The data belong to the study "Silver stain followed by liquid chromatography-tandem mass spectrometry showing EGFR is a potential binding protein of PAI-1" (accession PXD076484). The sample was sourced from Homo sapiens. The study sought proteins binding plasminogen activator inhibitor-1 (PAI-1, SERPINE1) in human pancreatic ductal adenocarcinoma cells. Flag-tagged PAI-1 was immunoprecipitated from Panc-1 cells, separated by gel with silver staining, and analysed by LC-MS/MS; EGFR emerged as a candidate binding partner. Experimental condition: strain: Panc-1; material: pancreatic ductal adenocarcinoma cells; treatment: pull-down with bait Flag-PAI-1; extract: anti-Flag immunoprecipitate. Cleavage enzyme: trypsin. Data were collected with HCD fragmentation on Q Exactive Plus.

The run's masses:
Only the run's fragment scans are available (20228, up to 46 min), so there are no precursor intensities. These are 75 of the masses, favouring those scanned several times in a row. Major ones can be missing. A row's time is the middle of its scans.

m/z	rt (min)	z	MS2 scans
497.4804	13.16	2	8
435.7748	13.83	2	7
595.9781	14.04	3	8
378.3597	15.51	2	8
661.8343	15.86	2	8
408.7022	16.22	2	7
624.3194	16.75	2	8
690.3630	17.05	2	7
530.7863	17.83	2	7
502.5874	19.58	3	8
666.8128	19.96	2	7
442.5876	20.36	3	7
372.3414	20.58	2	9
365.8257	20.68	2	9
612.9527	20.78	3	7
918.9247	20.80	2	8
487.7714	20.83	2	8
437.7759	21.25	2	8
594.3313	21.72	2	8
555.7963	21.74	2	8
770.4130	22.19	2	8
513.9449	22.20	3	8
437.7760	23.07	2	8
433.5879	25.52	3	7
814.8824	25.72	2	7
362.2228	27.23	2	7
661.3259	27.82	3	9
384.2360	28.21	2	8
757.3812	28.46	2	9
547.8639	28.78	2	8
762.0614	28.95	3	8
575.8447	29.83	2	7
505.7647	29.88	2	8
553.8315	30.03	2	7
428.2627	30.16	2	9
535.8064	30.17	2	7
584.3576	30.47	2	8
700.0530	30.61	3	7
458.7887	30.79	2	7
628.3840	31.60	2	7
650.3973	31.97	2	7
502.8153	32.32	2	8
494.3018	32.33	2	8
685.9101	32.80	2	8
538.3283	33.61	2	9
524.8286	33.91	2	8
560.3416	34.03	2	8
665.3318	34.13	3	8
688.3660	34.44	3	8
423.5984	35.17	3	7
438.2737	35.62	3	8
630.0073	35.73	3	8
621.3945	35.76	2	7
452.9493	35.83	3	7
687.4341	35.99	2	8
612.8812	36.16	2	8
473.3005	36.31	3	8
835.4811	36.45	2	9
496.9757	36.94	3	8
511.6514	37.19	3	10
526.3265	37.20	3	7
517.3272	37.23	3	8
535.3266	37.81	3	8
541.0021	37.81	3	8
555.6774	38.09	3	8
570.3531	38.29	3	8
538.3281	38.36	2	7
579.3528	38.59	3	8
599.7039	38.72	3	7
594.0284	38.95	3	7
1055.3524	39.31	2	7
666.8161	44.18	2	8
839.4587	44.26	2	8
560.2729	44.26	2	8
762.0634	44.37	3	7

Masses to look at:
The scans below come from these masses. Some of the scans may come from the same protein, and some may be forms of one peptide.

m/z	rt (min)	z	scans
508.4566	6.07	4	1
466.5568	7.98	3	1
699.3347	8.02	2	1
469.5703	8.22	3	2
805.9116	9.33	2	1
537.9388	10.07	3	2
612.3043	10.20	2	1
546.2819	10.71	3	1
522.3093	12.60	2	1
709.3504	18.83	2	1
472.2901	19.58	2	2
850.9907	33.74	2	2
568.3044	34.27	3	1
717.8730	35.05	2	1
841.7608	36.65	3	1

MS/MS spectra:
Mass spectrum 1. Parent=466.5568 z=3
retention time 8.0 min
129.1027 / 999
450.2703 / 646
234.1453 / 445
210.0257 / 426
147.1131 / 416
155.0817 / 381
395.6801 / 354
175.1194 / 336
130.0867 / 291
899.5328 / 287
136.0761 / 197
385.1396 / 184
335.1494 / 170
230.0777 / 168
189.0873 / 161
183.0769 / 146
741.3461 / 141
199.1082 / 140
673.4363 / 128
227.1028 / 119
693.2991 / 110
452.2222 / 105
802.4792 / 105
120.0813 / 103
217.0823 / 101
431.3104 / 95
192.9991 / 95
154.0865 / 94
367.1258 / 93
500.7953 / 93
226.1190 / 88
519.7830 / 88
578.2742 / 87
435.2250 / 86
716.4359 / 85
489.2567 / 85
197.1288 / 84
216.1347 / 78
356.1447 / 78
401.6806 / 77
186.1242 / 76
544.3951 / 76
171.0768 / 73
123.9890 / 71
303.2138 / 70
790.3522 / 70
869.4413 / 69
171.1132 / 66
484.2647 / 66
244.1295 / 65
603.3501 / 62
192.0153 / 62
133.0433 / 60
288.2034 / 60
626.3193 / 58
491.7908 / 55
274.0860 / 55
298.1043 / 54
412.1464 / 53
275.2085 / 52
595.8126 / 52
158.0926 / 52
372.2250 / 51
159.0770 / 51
Assignments: y1-H2O = 129.1027, y1-NH3 = 130.0867, y1 = 147.1131, b2-H2O = 183.0769, y2-H2O = 216.1347, y2 = 234.1453, b3-H2O = 298.1043, y3-H2O = 367.1258, int(KDK) = 372.2250, y3 = 385.1396, b4-H2O = 412.1464, y7^2 = 435.2250, y5 = 626.3193, y6 = 741.3461, y7 = 869.4413
ID: EADNVKDKLC[+47.9847]SK
ID confidence: 90%
Alternatives: n/a
Source protein: Protein canopy homolog 2 (CNPY2, Q9Y2B0)

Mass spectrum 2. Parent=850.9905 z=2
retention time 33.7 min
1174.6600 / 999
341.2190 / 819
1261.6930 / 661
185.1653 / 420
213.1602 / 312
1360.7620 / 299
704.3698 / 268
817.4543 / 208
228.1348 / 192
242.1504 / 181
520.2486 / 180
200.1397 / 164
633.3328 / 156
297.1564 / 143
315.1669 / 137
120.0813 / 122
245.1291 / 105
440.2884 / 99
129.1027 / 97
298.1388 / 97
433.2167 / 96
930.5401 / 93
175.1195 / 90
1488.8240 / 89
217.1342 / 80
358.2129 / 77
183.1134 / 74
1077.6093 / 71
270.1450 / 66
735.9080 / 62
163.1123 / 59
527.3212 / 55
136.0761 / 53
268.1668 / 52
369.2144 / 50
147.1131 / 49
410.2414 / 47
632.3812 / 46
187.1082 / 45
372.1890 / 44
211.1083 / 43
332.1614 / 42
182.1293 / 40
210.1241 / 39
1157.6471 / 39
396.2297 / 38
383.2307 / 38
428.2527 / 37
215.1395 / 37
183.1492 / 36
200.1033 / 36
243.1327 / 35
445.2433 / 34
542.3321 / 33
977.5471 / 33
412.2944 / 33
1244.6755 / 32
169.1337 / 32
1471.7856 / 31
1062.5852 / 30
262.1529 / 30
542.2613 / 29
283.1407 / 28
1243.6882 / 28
Assignments: immonium F = 120.0813, y1 = 175.1195, a2 = 185.1653, int(VS) = 187.1082, int(QV-CO) = 200.1397, b2 = 213.1602, int(PF-CO) = 217.1342, int(QV) = 228.1348, int(IQ) = 242.1504, int(PF) = 245.1291, y2 = 262.1529, int(QVS-H2O) = 297.1564, int(QVS) = 315.1669, int(SPF) = 332.1614, b3 = 341.2190, int(PFL) = 358.2129, int(LSGN) = 372.1890, a4 = 412.2944, int(IQVS) = 428.2527, y4 = 433.2167, b4 = 440.2884, int(SPFL) = 445.2433, y5 = 520.2486, b5 = 527.3212, int(PFLLA) = 542.3321, y6 = 633.3328, y7 = 704.3698, y14-H2O^2 = 735.9080, y8 = 817.4543, y9 = 930.5401, y10 = 1077.6093, y11 = 1174.6600, y12-H2O = 1243.6882, y12-NH3 = 1244.6755, y12 = 1261.6930, y13 = 1360.7620, y14-NH3 = 1471.7856, y14 = 1488.8240
ID: VIQVSPFLLALSGNSR
ID confidence: 99%
Alternatives: n/a
Source protein: Ribonuclease P protein subunit p14 (RPP14, O95059)

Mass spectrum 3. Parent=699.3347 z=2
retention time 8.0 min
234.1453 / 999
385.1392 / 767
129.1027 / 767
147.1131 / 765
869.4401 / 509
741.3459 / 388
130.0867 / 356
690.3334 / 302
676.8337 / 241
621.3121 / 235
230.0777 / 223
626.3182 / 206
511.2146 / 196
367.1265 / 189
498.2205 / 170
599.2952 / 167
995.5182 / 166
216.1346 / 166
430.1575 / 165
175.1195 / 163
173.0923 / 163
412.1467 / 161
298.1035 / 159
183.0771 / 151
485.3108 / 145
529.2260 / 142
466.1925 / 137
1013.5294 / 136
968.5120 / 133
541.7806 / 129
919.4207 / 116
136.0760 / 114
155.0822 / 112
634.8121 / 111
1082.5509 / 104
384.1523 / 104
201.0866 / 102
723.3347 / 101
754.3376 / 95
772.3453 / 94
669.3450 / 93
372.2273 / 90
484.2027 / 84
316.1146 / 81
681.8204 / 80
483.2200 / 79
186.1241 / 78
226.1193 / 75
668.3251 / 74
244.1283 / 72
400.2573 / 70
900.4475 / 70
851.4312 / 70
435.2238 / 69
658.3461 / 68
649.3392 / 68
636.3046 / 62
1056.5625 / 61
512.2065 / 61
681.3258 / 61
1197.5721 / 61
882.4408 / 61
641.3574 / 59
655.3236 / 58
The same neutral mass as scan 1, at another charge and at about the same time. Shared peaks include that scan's y1, y2, y3, y5, y6, y7 and y7^2.
Assignments: y1-H2O = 129.1027, y1-NH3 = 130.0867, y1 = 147.1131, a2 = 173.0923, b2-H2O = 183.0771, b2 = 201.0866, y2-H2O = 216.1346, int(DN) = 230.0777, y2 = 234.1453, int(KD) = 244.1283, b3-H2O = 298.1035, b3 = 316.1146, y3-H2O = 367.1265, int(KDK) = 372.2273, y3 = 385.1392, b4-H2O = 412.1467, b4 = 430.1575, y7^2 = 435.2238, int(KDKL) = 485.3108, y4 = 498.2205, b5-H2O = 511.2146, b5 = 529.2260, y9^2 = 541.7806, y10^2 = 599.2952, y5 = 626.3182, y11^2 = 634.8121, parent-H2O^2 = 690.3334, y6-H2O = 723.3347, y6 = 741.3459, b7-H2O = 754.3376, b7 = 772.3453, y7-H2O = 851.4312, y7 = 869.4401, b8-H2O = 882.4408, b8 = 900.4475, y8 = 968.5120, b9-H2O = 995.5182, b9 = 1013.5294, y9 = 1082.5509, y10 = 1197.5721
ID: EADNVKDKLC[+47.9847]SK
ID confidence: 90%
Alternatives: n/a
Source protein: Protein canopy homolog 2 (CNPY2, Q9Y2B0)

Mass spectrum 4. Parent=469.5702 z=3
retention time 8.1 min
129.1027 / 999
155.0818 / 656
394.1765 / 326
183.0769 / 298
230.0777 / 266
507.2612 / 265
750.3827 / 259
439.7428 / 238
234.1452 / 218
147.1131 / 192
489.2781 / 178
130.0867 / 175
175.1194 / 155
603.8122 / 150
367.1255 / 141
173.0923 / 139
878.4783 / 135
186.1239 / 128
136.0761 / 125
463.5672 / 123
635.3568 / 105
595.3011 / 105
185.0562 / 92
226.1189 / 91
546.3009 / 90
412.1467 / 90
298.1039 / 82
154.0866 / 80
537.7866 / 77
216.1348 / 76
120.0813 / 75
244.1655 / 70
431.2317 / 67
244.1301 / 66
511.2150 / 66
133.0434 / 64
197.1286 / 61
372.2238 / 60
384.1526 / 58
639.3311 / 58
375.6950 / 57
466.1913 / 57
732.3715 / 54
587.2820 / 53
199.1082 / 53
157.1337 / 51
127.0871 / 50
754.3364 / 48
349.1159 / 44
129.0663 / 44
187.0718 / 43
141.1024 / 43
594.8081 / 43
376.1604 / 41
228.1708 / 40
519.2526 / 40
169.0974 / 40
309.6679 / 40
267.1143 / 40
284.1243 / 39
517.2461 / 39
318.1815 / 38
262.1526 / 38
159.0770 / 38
Relative to scan 3, this peptide measures about 9.03 Da heavier. Shared peaks include scan 3's y1 and y2. Shifted by that mass: that scan's y3 to 394.1765, y4 to 507.2612, y5 to 635.3568, y6 to 750.3827, y7 to 878.4783.
Assignments: y1-H2O = 129.1027, y1-NH3 = 130.0867, immonium C(cam) = 133.0434, y1 = 147.1131, int(AD-CO) = 159.0770, a2 = 173.0923, b2-H2O = 183.0769, int(AD) = 187.0718, y2-H2O = 216.1348, int(VK) = 228.1708, int(DN) = 230.0777, y2 = 234.1452, int(KD) = 244.1301, b3-H2O = 298.1039, y5-NH3^2 = 309.6679, y5^2 = 318.1815, int(KDK) = 372.2238, y6^2 = 375.6950, y3 = 394.1765, b4-H2O = 412.1467, y7-NH3^2 = 431.2317, y7^2 = 439.7428, parent-H2O^3 = 463.5672, y8^2 = 489.2781, y4 = 507.2612, b5-H2O = 511.2150, int(DKLC[+57.0215]) = 517.2461, y9-NH3^2 = 537.7866, y9^2 = 546.3009, b10^2 = 587.2820, y10-H2O^2 = 594.8081, y10-NH3^2 = 595.3011, y10^2 = 603.8122, y5 = 635.3568, y11^2 = 639.3311, y6-H2O = 732.3715, y6 = 750.3827, b7-H2O = 754.3364, y7 = 878.4783
ID: EADNVKDKLC[+57.0215]SK
ID confidence: 99%
Alternatives: n/a
Source protein: Protein canopy homolog 2 (CNPY2, Q9Y2B0)

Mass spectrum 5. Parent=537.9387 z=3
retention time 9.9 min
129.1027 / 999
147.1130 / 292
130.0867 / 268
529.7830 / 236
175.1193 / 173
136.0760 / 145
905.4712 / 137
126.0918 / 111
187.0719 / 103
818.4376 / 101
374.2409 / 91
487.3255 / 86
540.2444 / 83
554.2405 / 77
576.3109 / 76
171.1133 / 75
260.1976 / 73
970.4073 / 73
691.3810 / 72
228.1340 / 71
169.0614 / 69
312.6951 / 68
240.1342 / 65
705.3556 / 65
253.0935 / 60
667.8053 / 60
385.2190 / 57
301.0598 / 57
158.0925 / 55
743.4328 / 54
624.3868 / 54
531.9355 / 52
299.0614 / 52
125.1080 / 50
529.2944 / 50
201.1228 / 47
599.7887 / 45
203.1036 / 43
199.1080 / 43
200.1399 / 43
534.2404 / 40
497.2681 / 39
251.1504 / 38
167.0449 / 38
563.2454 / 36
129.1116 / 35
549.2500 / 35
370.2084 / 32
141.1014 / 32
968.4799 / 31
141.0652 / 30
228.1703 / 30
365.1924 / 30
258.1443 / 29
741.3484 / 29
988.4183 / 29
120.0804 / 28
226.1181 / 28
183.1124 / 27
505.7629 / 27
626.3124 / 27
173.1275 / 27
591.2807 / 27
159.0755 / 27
Assignments: y1-H2O = 129.1027, y1-NH3 = 130.0867, y1 = 147.1130, a2 = 159.0755, b2-H2O = 169.0614, b2 = 187.0719, b4-NH3^2 = 199.1080, b5^2 = 258.1443, y2 = 260.1976, y5^2 = 312.6951, int(HIN) = 365.1924, y6^2 = 370.2084, y3 = 374.2409, y4 = 487.3255, b5-H2O = 497.2681, parent-H2O^3 = 531.9355, b10-H2O^2 = 554.2405, b10^2 = 563.2454, y10-NH3^2 = 591.2807, y10^2 = 599.7887, y5 = 624.3868, b6-H2O = 626.3124, b12-H2O^2 = 667.8053, b7-H2O = 741.3484, y8 = 968.4799, b9-H2O = 970.4073, b9 = 988.4183
ID: EGVKTEN[+0.9840]NDHINLK
ID confidence: 55%
Alternatives: EGVKTENN[+0.9840]DHINLK (confidence 45%)
The peaks do not settle the modification site.
Source protein: Small ubiquitin-related modifier 2 (SUMO2, P61956)

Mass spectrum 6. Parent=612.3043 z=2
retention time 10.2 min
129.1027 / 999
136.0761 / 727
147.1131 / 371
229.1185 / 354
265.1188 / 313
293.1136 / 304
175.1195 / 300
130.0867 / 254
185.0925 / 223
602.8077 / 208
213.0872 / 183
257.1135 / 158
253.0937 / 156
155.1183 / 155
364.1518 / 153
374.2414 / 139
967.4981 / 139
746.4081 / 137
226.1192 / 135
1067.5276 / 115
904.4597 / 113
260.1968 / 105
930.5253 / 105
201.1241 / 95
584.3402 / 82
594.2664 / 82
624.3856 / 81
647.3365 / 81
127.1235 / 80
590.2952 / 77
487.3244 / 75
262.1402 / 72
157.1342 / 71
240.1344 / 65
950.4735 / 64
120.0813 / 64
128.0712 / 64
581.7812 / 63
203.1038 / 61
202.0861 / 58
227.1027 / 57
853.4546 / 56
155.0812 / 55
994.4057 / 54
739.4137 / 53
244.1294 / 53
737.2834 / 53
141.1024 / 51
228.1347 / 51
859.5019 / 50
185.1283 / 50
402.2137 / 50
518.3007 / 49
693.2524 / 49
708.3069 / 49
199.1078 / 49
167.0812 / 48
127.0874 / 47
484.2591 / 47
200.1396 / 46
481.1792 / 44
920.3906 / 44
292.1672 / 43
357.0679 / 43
Assignments: b1 = 128.0712, y1-H2O = 129.1027, y1-NH3 = 130.0867, y1 = 147.1131, a2 = 229.1185, b2 = 257.1135, y2 = 260.1968, y3 = 374.2414, int(NNDH) = 481.1792, y8^2 = 484.2591, y4 = 487.3244, y5 = 624.3856, b6 = 737.2834, y6 = 739.4137, y7 = 853.4546, y8-NH3 = 950.4735, y8 = 967.4981
ID: [+26.0157]-TENNDHINLK
ID confidence: 85%
Alternatives: something unlisted (confidence 15%)
Source protein: Small ubiquitin-related modifier 2 (SUMO2, P61956)

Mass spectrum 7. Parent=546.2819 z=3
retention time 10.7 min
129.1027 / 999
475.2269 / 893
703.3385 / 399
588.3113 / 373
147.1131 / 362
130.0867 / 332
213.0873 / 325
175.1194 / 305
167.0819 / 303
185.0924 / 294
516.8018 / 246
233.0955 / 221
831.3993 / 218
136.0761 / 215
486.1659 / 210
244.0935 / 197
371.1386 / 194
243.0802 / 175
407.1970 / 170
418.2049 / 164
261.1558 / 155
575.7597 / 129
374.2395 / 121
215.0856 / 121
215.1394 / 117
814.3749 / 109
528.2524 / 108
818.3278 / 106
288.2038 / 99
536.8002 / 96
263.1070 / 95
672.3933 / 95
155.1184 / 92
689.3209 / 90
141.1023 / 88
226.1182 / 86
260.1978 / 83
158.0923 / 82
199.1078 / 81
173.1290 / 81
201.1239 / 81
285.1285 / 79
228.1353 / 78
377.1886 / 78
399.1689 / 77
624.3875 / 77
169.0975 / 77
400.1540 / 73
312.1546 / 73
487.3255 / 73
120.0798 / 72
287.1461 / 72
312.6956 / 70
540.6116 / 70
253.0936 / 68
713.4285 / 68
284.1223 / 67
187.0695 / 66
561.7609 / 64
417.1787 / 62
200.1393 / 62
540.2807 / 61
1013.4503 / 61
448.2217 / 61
Relative to scan 6, this peptide measures about 413.23 Da heavier. Shared peaks include that scan's y1, y2, y3, y4 and y5.
Assignments: y1-H2O = 129.1027, y1-NH3 = 130.0867, y1 = 147.1131, a2 = 185.0924, b2 = 213.0873, y2 = 260.1978, b3 = 312.1546, y5^2 = 312.6956, y3 = 374.2395, y4 = 487.3255, parent-H2O^3 = 540.2807, parent-NH3^3 = 540.6116, b10^2 = 575.7597, y5 = 624.3875, b12^2 = 689.3209, b9 = 1013.4503
ID: [+26.0157]-EGVKTENNDHINLK
ID confidence: 85%
Alternatives: something unlisted (confidence 15%)
Source protein: Small ubiquitin-related modifier 2 (SUMO2, P61956)

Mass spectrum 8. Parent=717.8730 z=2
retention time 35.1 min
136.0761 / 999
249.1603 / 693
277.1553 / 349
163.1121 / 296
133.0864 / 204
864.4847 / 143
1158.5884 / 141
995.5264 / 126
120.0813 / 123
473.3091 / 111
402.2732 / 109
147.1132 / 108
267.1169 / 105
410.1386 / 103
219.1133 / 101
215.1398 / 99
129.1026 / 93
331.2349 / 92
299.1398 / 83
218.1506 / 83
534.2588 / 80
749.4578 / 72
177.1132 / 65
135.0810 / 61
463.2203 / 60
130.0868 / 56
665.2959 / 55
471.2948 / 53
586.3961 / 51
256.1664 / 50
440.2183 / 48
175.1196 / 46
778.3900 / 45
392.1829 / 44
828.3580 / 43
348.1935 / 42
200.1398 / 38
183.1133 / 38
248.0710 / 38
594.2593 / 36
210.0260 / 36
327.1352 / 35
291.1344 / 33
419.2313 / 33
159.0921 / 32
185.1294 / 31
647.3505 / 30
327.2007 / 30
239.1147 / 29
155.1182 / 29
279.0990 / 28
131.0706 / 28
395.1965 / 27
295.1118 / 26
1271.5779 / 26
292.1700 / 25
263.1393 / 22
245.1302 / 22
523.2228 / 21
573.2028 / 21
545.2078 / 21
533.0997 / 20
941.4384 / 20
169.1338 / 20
Assignments: y1-H2O = 129.1026, y1-NH3 = 130.0868, immonium Y = 136.0761, y1 = 147.1132, int(LA) = 185.1294, y2-H2O = 200.1398, y2 = 218.1506, a2 = 249.1603, int(LAA) = 256.1664, int(YM-CO) = 267.1169, b2 = 277.1553, int(DY) = 279.0990, int(YM) = 295.1118, int(YY-CO) = 299.1398, int(YY) = 327.1352, int(AALA) = 327.2007, y3 = 331.2349, int(YLA) = 348.1935, int(DYL) = 392.1829, y4 = 402.2732, int(YMD) = 410.1386, int(YLAA) = 419.2313, b3 = 440.2183, int(DYLA) = 463.2203, y5 = 473.3091, int(MDYL) = 523.2228, int(YYMD) = 573.2028, y6 = 586.3961, y7 = 749.4578, y8 = 864.4847, y9 = 995.5264, y10 = 1158.5884
ID: LYYMDYLAALAK
ID confidence: 99%
Alternatives: n/a
Source protein: Proteasome subunit beta type-2 (PSMB2, P49721)

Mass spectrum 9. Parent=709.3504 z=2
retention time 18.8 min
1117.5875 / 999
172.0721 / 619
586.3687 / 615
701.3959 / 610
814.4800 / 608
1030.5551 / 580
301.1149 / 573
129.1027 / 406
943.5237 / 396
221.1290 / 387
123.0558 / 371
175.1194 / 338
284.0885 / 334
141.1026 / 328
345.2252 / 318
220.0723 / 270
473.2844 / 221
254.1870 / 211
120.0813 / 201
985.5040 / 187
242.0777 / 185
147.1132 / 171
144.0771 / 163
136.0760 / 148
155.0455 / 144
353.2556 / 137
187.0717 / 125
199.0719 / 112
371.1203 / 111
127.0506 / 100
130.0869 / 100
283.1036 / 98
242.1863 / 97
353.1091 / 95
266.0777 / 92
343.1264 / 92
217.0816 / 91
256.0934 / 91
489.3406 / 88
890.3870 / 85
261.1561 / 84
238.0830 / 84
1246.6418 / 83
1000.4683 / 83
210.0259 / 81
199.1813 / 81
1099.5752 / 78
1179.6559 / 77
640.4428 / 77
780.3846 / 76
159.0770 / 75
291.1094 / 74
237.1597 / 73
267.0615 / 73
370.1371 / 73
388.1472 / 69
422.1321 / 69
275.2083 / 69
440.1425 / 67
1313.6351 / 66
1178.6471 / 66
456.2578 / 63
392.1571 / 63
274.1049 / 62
Assignments: a2 = 144.0771, b2-NH3 = 155.0455, int(GE-CO) = 159.0770, b2 = 172.0721, y1 = 175.1194, int(GE) = 187.0717, int(ES-H2O) = 199.0719, int(ES) = 217.0816, int(GES-H2O) = 256.0934, int(GES) = 274.1049, b3-H2O = 283.1036, b3-NH3 = 284.0885, b3 = 301.1149, y3 = 345.2252, b4-H2O = 370.1371, b4-NH3 = 371.1203, b4 = 388.1472, y4-NH3 = 456.2578, y4 = 473.2844, y5 = 586.3687, y6 = 701.3959, y7 = 814.4800, y8 = 943.5237, y9 = 1030.5551, y10-H2O = 1099.5752, y10 = 1117.5875, y11 = 1246.6418
ID: NGESSELDLQGIR
ID confidence: 99%
Alternatives: n/a
Source protein: Protein canopy homolog 2 (CNPY2, Q9Y2B0)

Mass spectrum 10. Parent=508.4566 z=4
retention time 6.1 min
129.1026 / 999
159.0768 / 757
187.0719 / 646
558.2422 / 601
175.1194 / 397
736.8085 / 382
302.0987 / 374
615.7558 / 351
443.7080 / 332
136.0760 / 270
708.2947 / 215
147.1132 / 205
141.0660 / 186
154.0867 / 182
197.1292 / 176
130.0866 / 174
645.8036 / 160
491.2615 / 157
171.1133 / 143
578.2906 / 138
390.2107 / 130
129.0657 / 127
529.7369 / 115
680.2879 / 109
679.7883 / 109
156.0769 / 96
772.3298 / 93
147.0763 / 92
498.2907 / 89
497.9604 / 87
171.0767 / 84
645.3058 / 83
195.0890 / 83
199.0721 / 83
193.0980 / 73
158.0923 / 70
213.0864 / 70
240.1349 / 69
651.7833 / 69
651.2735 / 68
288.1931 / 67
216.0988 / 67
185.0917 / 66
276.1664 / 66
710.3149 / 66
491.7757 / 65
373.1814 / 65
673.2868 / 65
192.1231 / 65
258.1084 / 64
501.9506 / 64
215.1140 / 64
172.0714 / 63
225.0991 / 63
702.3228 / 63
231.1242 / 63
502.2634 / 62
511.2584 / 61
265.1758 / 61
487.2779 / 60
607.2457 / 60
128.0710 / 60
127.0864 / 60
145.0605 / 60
Assignments: int(AG) = 129.0657, y1-NH3 = 158.0923, a2 = 159.0768, int(GGG) = 172.0714, y1 = 175.1194, b2 = 187.0719, int(GH) = 195.0890, y6^3 = 225.0991, int(ADA) = 258.1084, b3 = 302.0987, y8^2 = 443.7080, y10^2 = 529.7369, y11^2 = 558.2422, y12-NH3^2 = 607.2457, y12^2 = 615.7558, y13^2 = 651.2735, y6 = 673.2868, y14^2 = 679.7883, y14^2+i = 680.2879, y15^2 = 708.2947, y16^2 = 736.8085, y17^2 = 772.3298
ID: DADADAGGGADGGDGRGGHSC[+57.0215]R
ID confidence: 99%
Alternatives: n/a
Source protein: EKC/KEOPS complex subunit LAGE3 (LAGE3, Q14657)

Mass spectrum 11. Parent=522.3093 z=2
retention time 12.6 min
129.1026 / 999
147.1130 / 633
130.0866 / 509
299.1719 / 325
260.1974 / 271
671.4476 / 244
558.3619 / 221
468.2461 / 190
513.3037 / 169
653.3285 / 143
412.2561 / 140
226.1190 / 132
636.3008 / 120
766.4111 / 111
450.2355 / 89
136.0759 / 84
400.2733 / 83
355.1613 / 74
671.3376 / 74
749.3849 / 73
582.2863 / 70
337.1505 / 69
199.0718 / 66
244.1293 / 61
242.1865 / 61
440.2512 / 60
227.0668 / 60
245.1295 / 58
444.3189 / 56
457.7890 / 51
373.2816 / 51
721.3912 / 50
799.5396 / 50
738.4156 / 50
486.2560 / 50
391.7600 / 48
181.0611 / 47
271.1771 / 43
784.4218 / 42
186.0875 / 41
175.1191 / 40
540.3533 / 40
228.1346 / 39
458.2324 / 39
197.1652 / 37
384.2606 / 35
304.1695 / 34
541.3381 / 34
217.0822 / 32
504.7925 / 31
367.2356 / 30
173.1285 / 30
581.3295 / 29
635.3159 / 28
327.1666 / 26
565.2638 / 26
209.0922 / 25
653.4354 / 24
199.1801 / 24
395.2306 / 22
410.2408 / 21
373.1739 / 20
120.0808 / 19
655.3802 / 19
Assignments: y1-H2O = 129.1026, y1-NH3 = 130.0866, y1 = 147.1130, int(NA) = 186.0875, a2 = 217.0822, b2-H2O = 227.0668, int(IN) = 228.1346, y2-H2O = 242.1865, int(DK) = 244.1293, y2 = 260.1974, int(INA) = 299.1719, b6-H2O^2 = 327.1666, b3-H2O = 355.1613, b3 = 373.1739, y3 = 373.2816, y7-NH3^2 = 391.7600, y7^2 = 400.2733, int(INAL) = 412.2561, b8-H2O^2 = 440.2512, y4 = 444.3189, y8^2 = 457.7890, b4-H2O = 468.2461, b4 = 486.2560, parent-H2O^2 = 513.3037, y5-NH3 = 541.3381, y5 = 558.3619, b5-H2O = 582.2863, b6-H2O = 653.3285, b6 = 671.3376, y6 = 671.4476, b7-H2O = 766.4111, b7 = 784.4218, y7 = 799.5396
ID: EDKINALIK
ID confidence: 99%
Alternatives: n/a
Source protein: Large ribosomal subunit protein P1 (RPLP1, P05386)

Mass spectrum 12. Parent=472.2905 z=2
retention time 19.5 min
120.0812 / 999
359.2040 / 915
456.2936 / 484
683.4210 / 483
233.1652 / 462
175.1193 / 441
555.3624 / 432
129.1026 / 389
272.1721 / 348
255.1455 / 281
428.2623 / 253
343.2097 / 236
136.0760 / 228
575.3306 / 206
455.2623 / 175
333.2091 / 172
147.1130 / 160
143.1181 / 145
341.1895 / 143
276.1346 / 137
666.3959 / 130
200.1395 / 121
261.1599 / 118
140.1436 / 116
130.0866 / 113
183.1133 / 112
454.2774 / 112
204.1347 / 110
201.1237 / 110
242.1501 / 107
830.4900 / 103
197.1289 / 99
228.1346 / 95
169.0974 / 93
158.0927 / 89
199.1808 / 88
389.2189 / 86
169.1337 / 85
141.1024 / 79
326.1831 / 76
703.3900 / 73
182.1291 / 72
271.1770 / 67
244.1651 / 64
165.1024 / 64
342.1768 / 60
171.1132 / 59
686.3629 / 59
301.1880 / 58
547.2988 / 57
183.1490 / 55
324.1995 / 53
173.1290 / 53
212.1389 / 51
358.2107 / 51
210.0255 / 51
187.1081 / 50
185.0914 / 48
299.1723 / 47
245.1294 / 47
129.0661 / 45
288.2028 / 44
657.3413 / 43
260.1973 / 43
Assignments: immonium F = 120.0812, int(AP-CO) = 141.1024, y1-NH3 = 158.0927, int(AP) = 169.0974, y1 = 175.1193, int(QV-CO) = 200.1395, int(QV) = 228.1346, a2 = 233.1652, y2-NH3 = 255.1455, b2 = 261.1599, y2 = 272.1721, int(FQ) = 276.1346, y3-NH3 = 326.1831, y3 = 343.2097, b3 = 389.2189, y4 = 456.2936, y5 = 555.3624, y6-NH3 = 666.3959, y6 = 683.4210, y7 = 830.4900
ID: LFQVLAPR
ID confidence: 99%
Alternatives: n/a
Source protein: Large ribosomal subunit protein bL17m (MRPL17, Q9NRX2)

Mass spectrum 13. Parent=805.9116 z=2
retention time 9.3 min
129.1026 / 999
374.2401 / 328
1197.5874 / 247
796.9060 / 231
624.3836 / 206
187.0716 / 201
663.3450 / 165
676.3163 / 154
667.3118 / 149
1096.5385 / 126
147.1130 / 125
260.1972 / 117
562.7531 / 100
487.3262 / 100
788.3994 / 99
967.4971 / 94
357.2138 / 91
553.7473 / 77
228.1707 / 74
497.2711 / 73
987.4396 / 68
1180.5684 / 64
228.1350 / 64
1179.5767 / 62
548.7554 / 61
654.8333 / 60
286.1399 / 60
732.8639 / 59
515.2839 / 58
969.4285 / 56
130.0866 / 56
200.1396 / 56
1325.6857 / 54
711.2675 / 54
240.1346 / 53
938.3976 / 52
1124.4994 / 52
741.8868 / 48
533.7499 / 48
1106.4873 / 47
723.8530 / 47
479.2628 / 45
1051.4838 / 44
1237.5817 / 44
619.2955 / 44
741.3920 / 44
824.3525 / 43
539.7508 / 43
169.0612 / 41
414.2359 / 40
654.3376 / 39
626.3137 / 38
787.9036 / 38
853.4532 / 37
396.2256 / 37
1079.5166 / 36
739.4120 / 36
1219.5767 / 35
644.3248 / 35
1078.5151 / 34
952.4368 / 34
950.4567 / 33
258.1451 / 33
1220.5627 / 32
Relative to scan 7, the neutral mass is about 26.02 Da lighter. The peaks in common include scan 7's y1, y2, y3, y4 and y5. Shifted by that mass, divided by the ion's charge: scan 7's b2 to 187.0716, b3 to 286.1399, b9 to 987.4396, b10^2 to 562.7531, b12^2 to 676.3163.
Assignments: y1-H2O = 129.1026, y1-NH3 = 130.0866, y1 = 147.1130, b2-H2O = 169.0612, b2 = 187.0716, int(IN-CO) = 200.1396, int(IN) = 228.1350, int(VK) = 228.1707, a3 = 258.1451, y2 = 260.1972, b3 = 286.1399, y3-NH3 = 357.2138, y3 = 374.2401, b4-H2O = 396.2256, b4 = 414.2359, y4 = 487.3262, b5-H2O = 497.2711, b5 = 515.2839, b10-H2O^2 = 553.7473, b10^2 = 562.7531, b11^2 = 619.2955, y5 = 624.3836, b6-H2O = 626.3137, b6 = 644.3248, y11-H2O^2 = 654.3376, y11-NH3^2 = 654.8333, y11^2 = 663.3450, b12-H2O^2 = 667.3118, b12^2 = 676.3163, b13-H2O^2 = 723.8530, b13^2 = 732.8639, y6 = 739.4120, y13^2 = 741.3920, y13^2+i = 741.8868, parent-H2O^2 = 796.9060, y7 = 853.4532, y8 = 967.4971, b9-H2O = 969.4285, b9 = 987.4396, y9-NH3 = 1079.5166, y9 = 1096.5385, b10-H2O = 1106.4873, b10 = 1124.4994, y10-H2O = 1179.5767, y10-NH3 = 1180.5684, y10 = 1197.5874, b11-H2O = 1219.5767, b11-NH3 = 1220.5627, b11 = 1237.5817, y11 = 1325.6857
ID: EGVKTENNDHINLK
ID confidence: 99%
Alternatives: n/a
Source protein: Small ubiquitin-related modifier 2 (SUMO2, P61956)

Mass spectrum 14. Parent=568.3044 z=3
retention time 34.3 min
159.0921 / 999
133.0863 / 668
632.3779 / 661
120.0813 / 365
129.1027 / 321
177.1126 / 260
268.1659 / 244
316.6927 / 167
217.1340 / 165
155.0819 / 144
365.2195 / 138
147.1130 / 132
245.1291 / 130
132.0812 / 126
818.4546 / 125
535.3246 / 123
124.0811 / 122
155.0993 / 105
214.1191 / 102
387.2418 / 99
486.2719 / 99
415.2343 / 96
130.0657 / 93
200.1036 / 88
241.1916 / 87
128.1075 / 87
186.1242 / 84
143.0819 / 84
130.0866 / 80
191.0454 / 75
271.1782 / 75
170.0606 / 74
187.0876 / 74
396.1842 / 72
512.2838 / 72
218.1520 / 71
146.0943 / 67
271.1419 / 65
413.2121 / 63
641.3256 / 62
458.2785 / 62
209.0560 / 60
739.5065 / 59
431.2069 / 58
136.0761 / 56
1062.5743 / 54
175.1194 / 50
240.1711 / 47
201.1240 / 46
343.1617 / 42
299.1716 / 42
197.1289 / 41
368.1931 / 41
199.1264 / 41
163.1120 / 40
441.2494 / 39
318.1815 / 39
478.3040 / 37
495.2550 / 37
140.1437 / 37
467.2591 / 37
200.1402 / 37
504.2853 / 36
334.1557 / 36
Assignments: immonium F = 120.0813, y1-H2O = 129.1027, y1-NH3 = 130.0866, b2 = 143.0819, y1 = 147.1130, int(PG) = 155.0819, immonium W = 159.0921, int(VN-CO) = 186.1242, b3 = 200.1036, y2-H2O = 200.1402, y2-NH3 = 201.1240, int(VN) = 214.1191, int(PF-CO) = 217.1340, y2 = 218.1520, int(PF) = 245.1291, y5^2 = 268.1659, int(GVN) = 271.1419, a4 = 271.1782, b4 = 299.1716, y6^2 = 316.6927, int(GLF) = 318.1815, int(FW) = 334.1557, int(NVE) = 343.1617, y3 = 365.2195, b5-NH3 = 396.1842, b5 = 413.2121, int(PGLF) = 415.2343, int(PFW) = 431.2069, y4 = 478.3040, int(PGLFA) = 486.2719, b6-NH3 = 495.2550, b6 = 512.2838, y5 = 535.3246, y6 = 632.3779, b7 = 641.3256, y7 = 818.4546, y9 = 1062.5743
ID: AAGVNVEPFWPGLFAK
ID confidence: 99%
Alternatives: n/a
Source protein: Large ribosomal subunit protein P1 (RPLP1, P05386)

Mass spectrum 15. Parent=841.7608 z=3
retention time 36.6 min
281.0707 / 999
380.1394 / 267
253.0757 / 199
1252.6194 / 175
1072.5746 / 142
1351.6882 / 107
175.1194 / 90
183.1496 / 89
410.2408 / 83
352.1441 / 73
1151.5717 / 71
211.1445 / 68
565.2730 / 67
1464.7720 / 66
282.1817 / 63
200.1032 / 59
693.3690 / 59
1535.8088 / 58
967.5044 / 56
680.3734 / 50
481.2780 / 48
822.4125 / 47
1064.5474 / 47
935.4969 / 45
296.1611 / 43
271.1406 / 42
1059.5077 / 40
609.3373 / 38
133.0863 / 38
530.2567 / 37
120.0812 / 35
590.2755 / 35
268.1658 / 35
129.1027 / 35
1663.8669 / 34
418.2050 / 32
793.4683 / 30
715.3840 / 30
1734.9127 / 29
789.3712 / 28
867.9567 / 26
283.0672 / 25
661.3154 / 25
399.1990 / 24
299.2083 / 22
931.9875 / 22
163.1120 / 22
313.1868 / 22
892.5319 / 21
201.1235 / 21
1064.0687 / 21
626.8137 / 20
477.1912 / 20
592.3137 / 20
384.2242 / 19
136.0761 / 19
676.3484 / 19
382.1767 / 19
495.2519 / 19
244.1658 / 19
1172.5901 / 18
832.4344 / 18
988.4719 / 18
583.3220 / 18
Assignments: immonium F = 120.0812, y1 = 175.1194, int(PL-CO) = 183.1496, int(AQ) = 200.1032, int(VT) = 201.1235, int(PL) = 211.1445, a2 = 253.0757, int(AQA) = 271.1406, b2 = 281.0707, int(PLA) = 282.1817, int(LAQ) = 313.1868, a3 = 352.1441, b3 = 380.1394, int(LAQA) = 384.2242, int(AQAQ) = 399.1990, int(PLAQ) = 410.2408, y3 = 418.2050, b4 = 477.1912, int(PLAQA) = 481.2780, b10^2 = 530.2567, y4 = 565.2730, b5 = 590.2755, int(PLAQAQ) = 609.3373, y10^2 = 626.8137, b6 = 661.3154, y11^2 = 676.3484, y5 = 693.3690, y19^3 = 715.3840, b7 = 789.3712, y6 = 822.4125, y14^2 = 832.4344, y15^2 = 867.9567, y16^2 = 931.9875, y7 = 935.4969, y17^2 = 967.5044, b9 = 988.4719, b10 = 1059.5077, y19-NH3^2 = 1064.0687, y8 = 1064.5474, y19^2 = 1072.5746, y9 = 1151.5717, b11 = 1172.5901, y10 = 1252.6194, y11 = 1351.6882, y12 = 1464.7720, y13 = 1535.8088, y14 = 1663.8669, y15 = 1734.9127
ID: C[+39.9949]HVPLAQAQALVTSELEKFQDR
ID confidence: 75%
Alternatives: something unlisted (confidence 25%)
Source protein: Protein FAM136A (FAM136A, Q96C01), if the peptide is right

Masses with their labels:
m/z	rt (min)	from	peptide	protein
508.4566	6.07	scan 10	DADADAGGGADGGDGRGGHSC[+57.0215]R	LAGE3
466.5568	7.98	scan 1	EADNVKDKLC[+47.9847]SK	CNPY2
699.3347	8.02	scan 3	EADNVKDKLC[+47.9847]SK	CNPY2
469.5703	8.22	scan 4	EADNVKDKLC[+57.0215]SK	CNPY2
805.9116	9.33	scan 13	EGVKTENNDHINLK	SUMO2
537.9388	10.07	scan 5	EGVKTEN[+0.9840]NDHINLK (site uncertain)	SUMO2
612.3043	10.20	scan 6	[+26.0157]-TENNDHINLK	SUMO2
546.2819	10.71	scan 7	[+26.0157]-EGVKTENNDHINLK	SUMO2
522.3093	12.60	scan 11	EDKINALIK	RPLP1
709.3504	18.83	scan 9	NGESSELDLQGIR	CNPY2
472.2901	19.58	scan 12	LFQVLAPR	MRPL17
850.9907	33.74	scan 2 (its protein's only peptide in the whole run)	VIQVSPFLLALSGNSR	RPP14 (rests on one peptide)
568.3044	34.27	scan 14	AAGVNVEPFWPGLFAK	RPLP1
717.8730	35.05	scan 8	LYYMDYLAALAK	PSMB2
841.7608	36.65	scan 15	C[+39.9949]HVPLAQAQALVTSELEKFQDR (uncertain)	FAM136A, if the peptide is right

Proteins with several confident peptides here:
- Scans 1, 3, 4 and 9: 2 peptides of Protein canopy homolog 2 (CNPY2, Q9Y2B0). These scans cover residues 112-124 and 155-166 of its 182 residues.
- Scans 5, 6, 7 and 13: 2 peptides of Small ubiquitin-related modifier 2 (SUMO2, P61956). These scans cover residues 8-21 of its 95 residues.
- Scans 11 and 14: 2 peptides of Large ribosomal subunit protein P1 (RPLP1, P05386). These scans cover residues 25-49 of its 114 residues.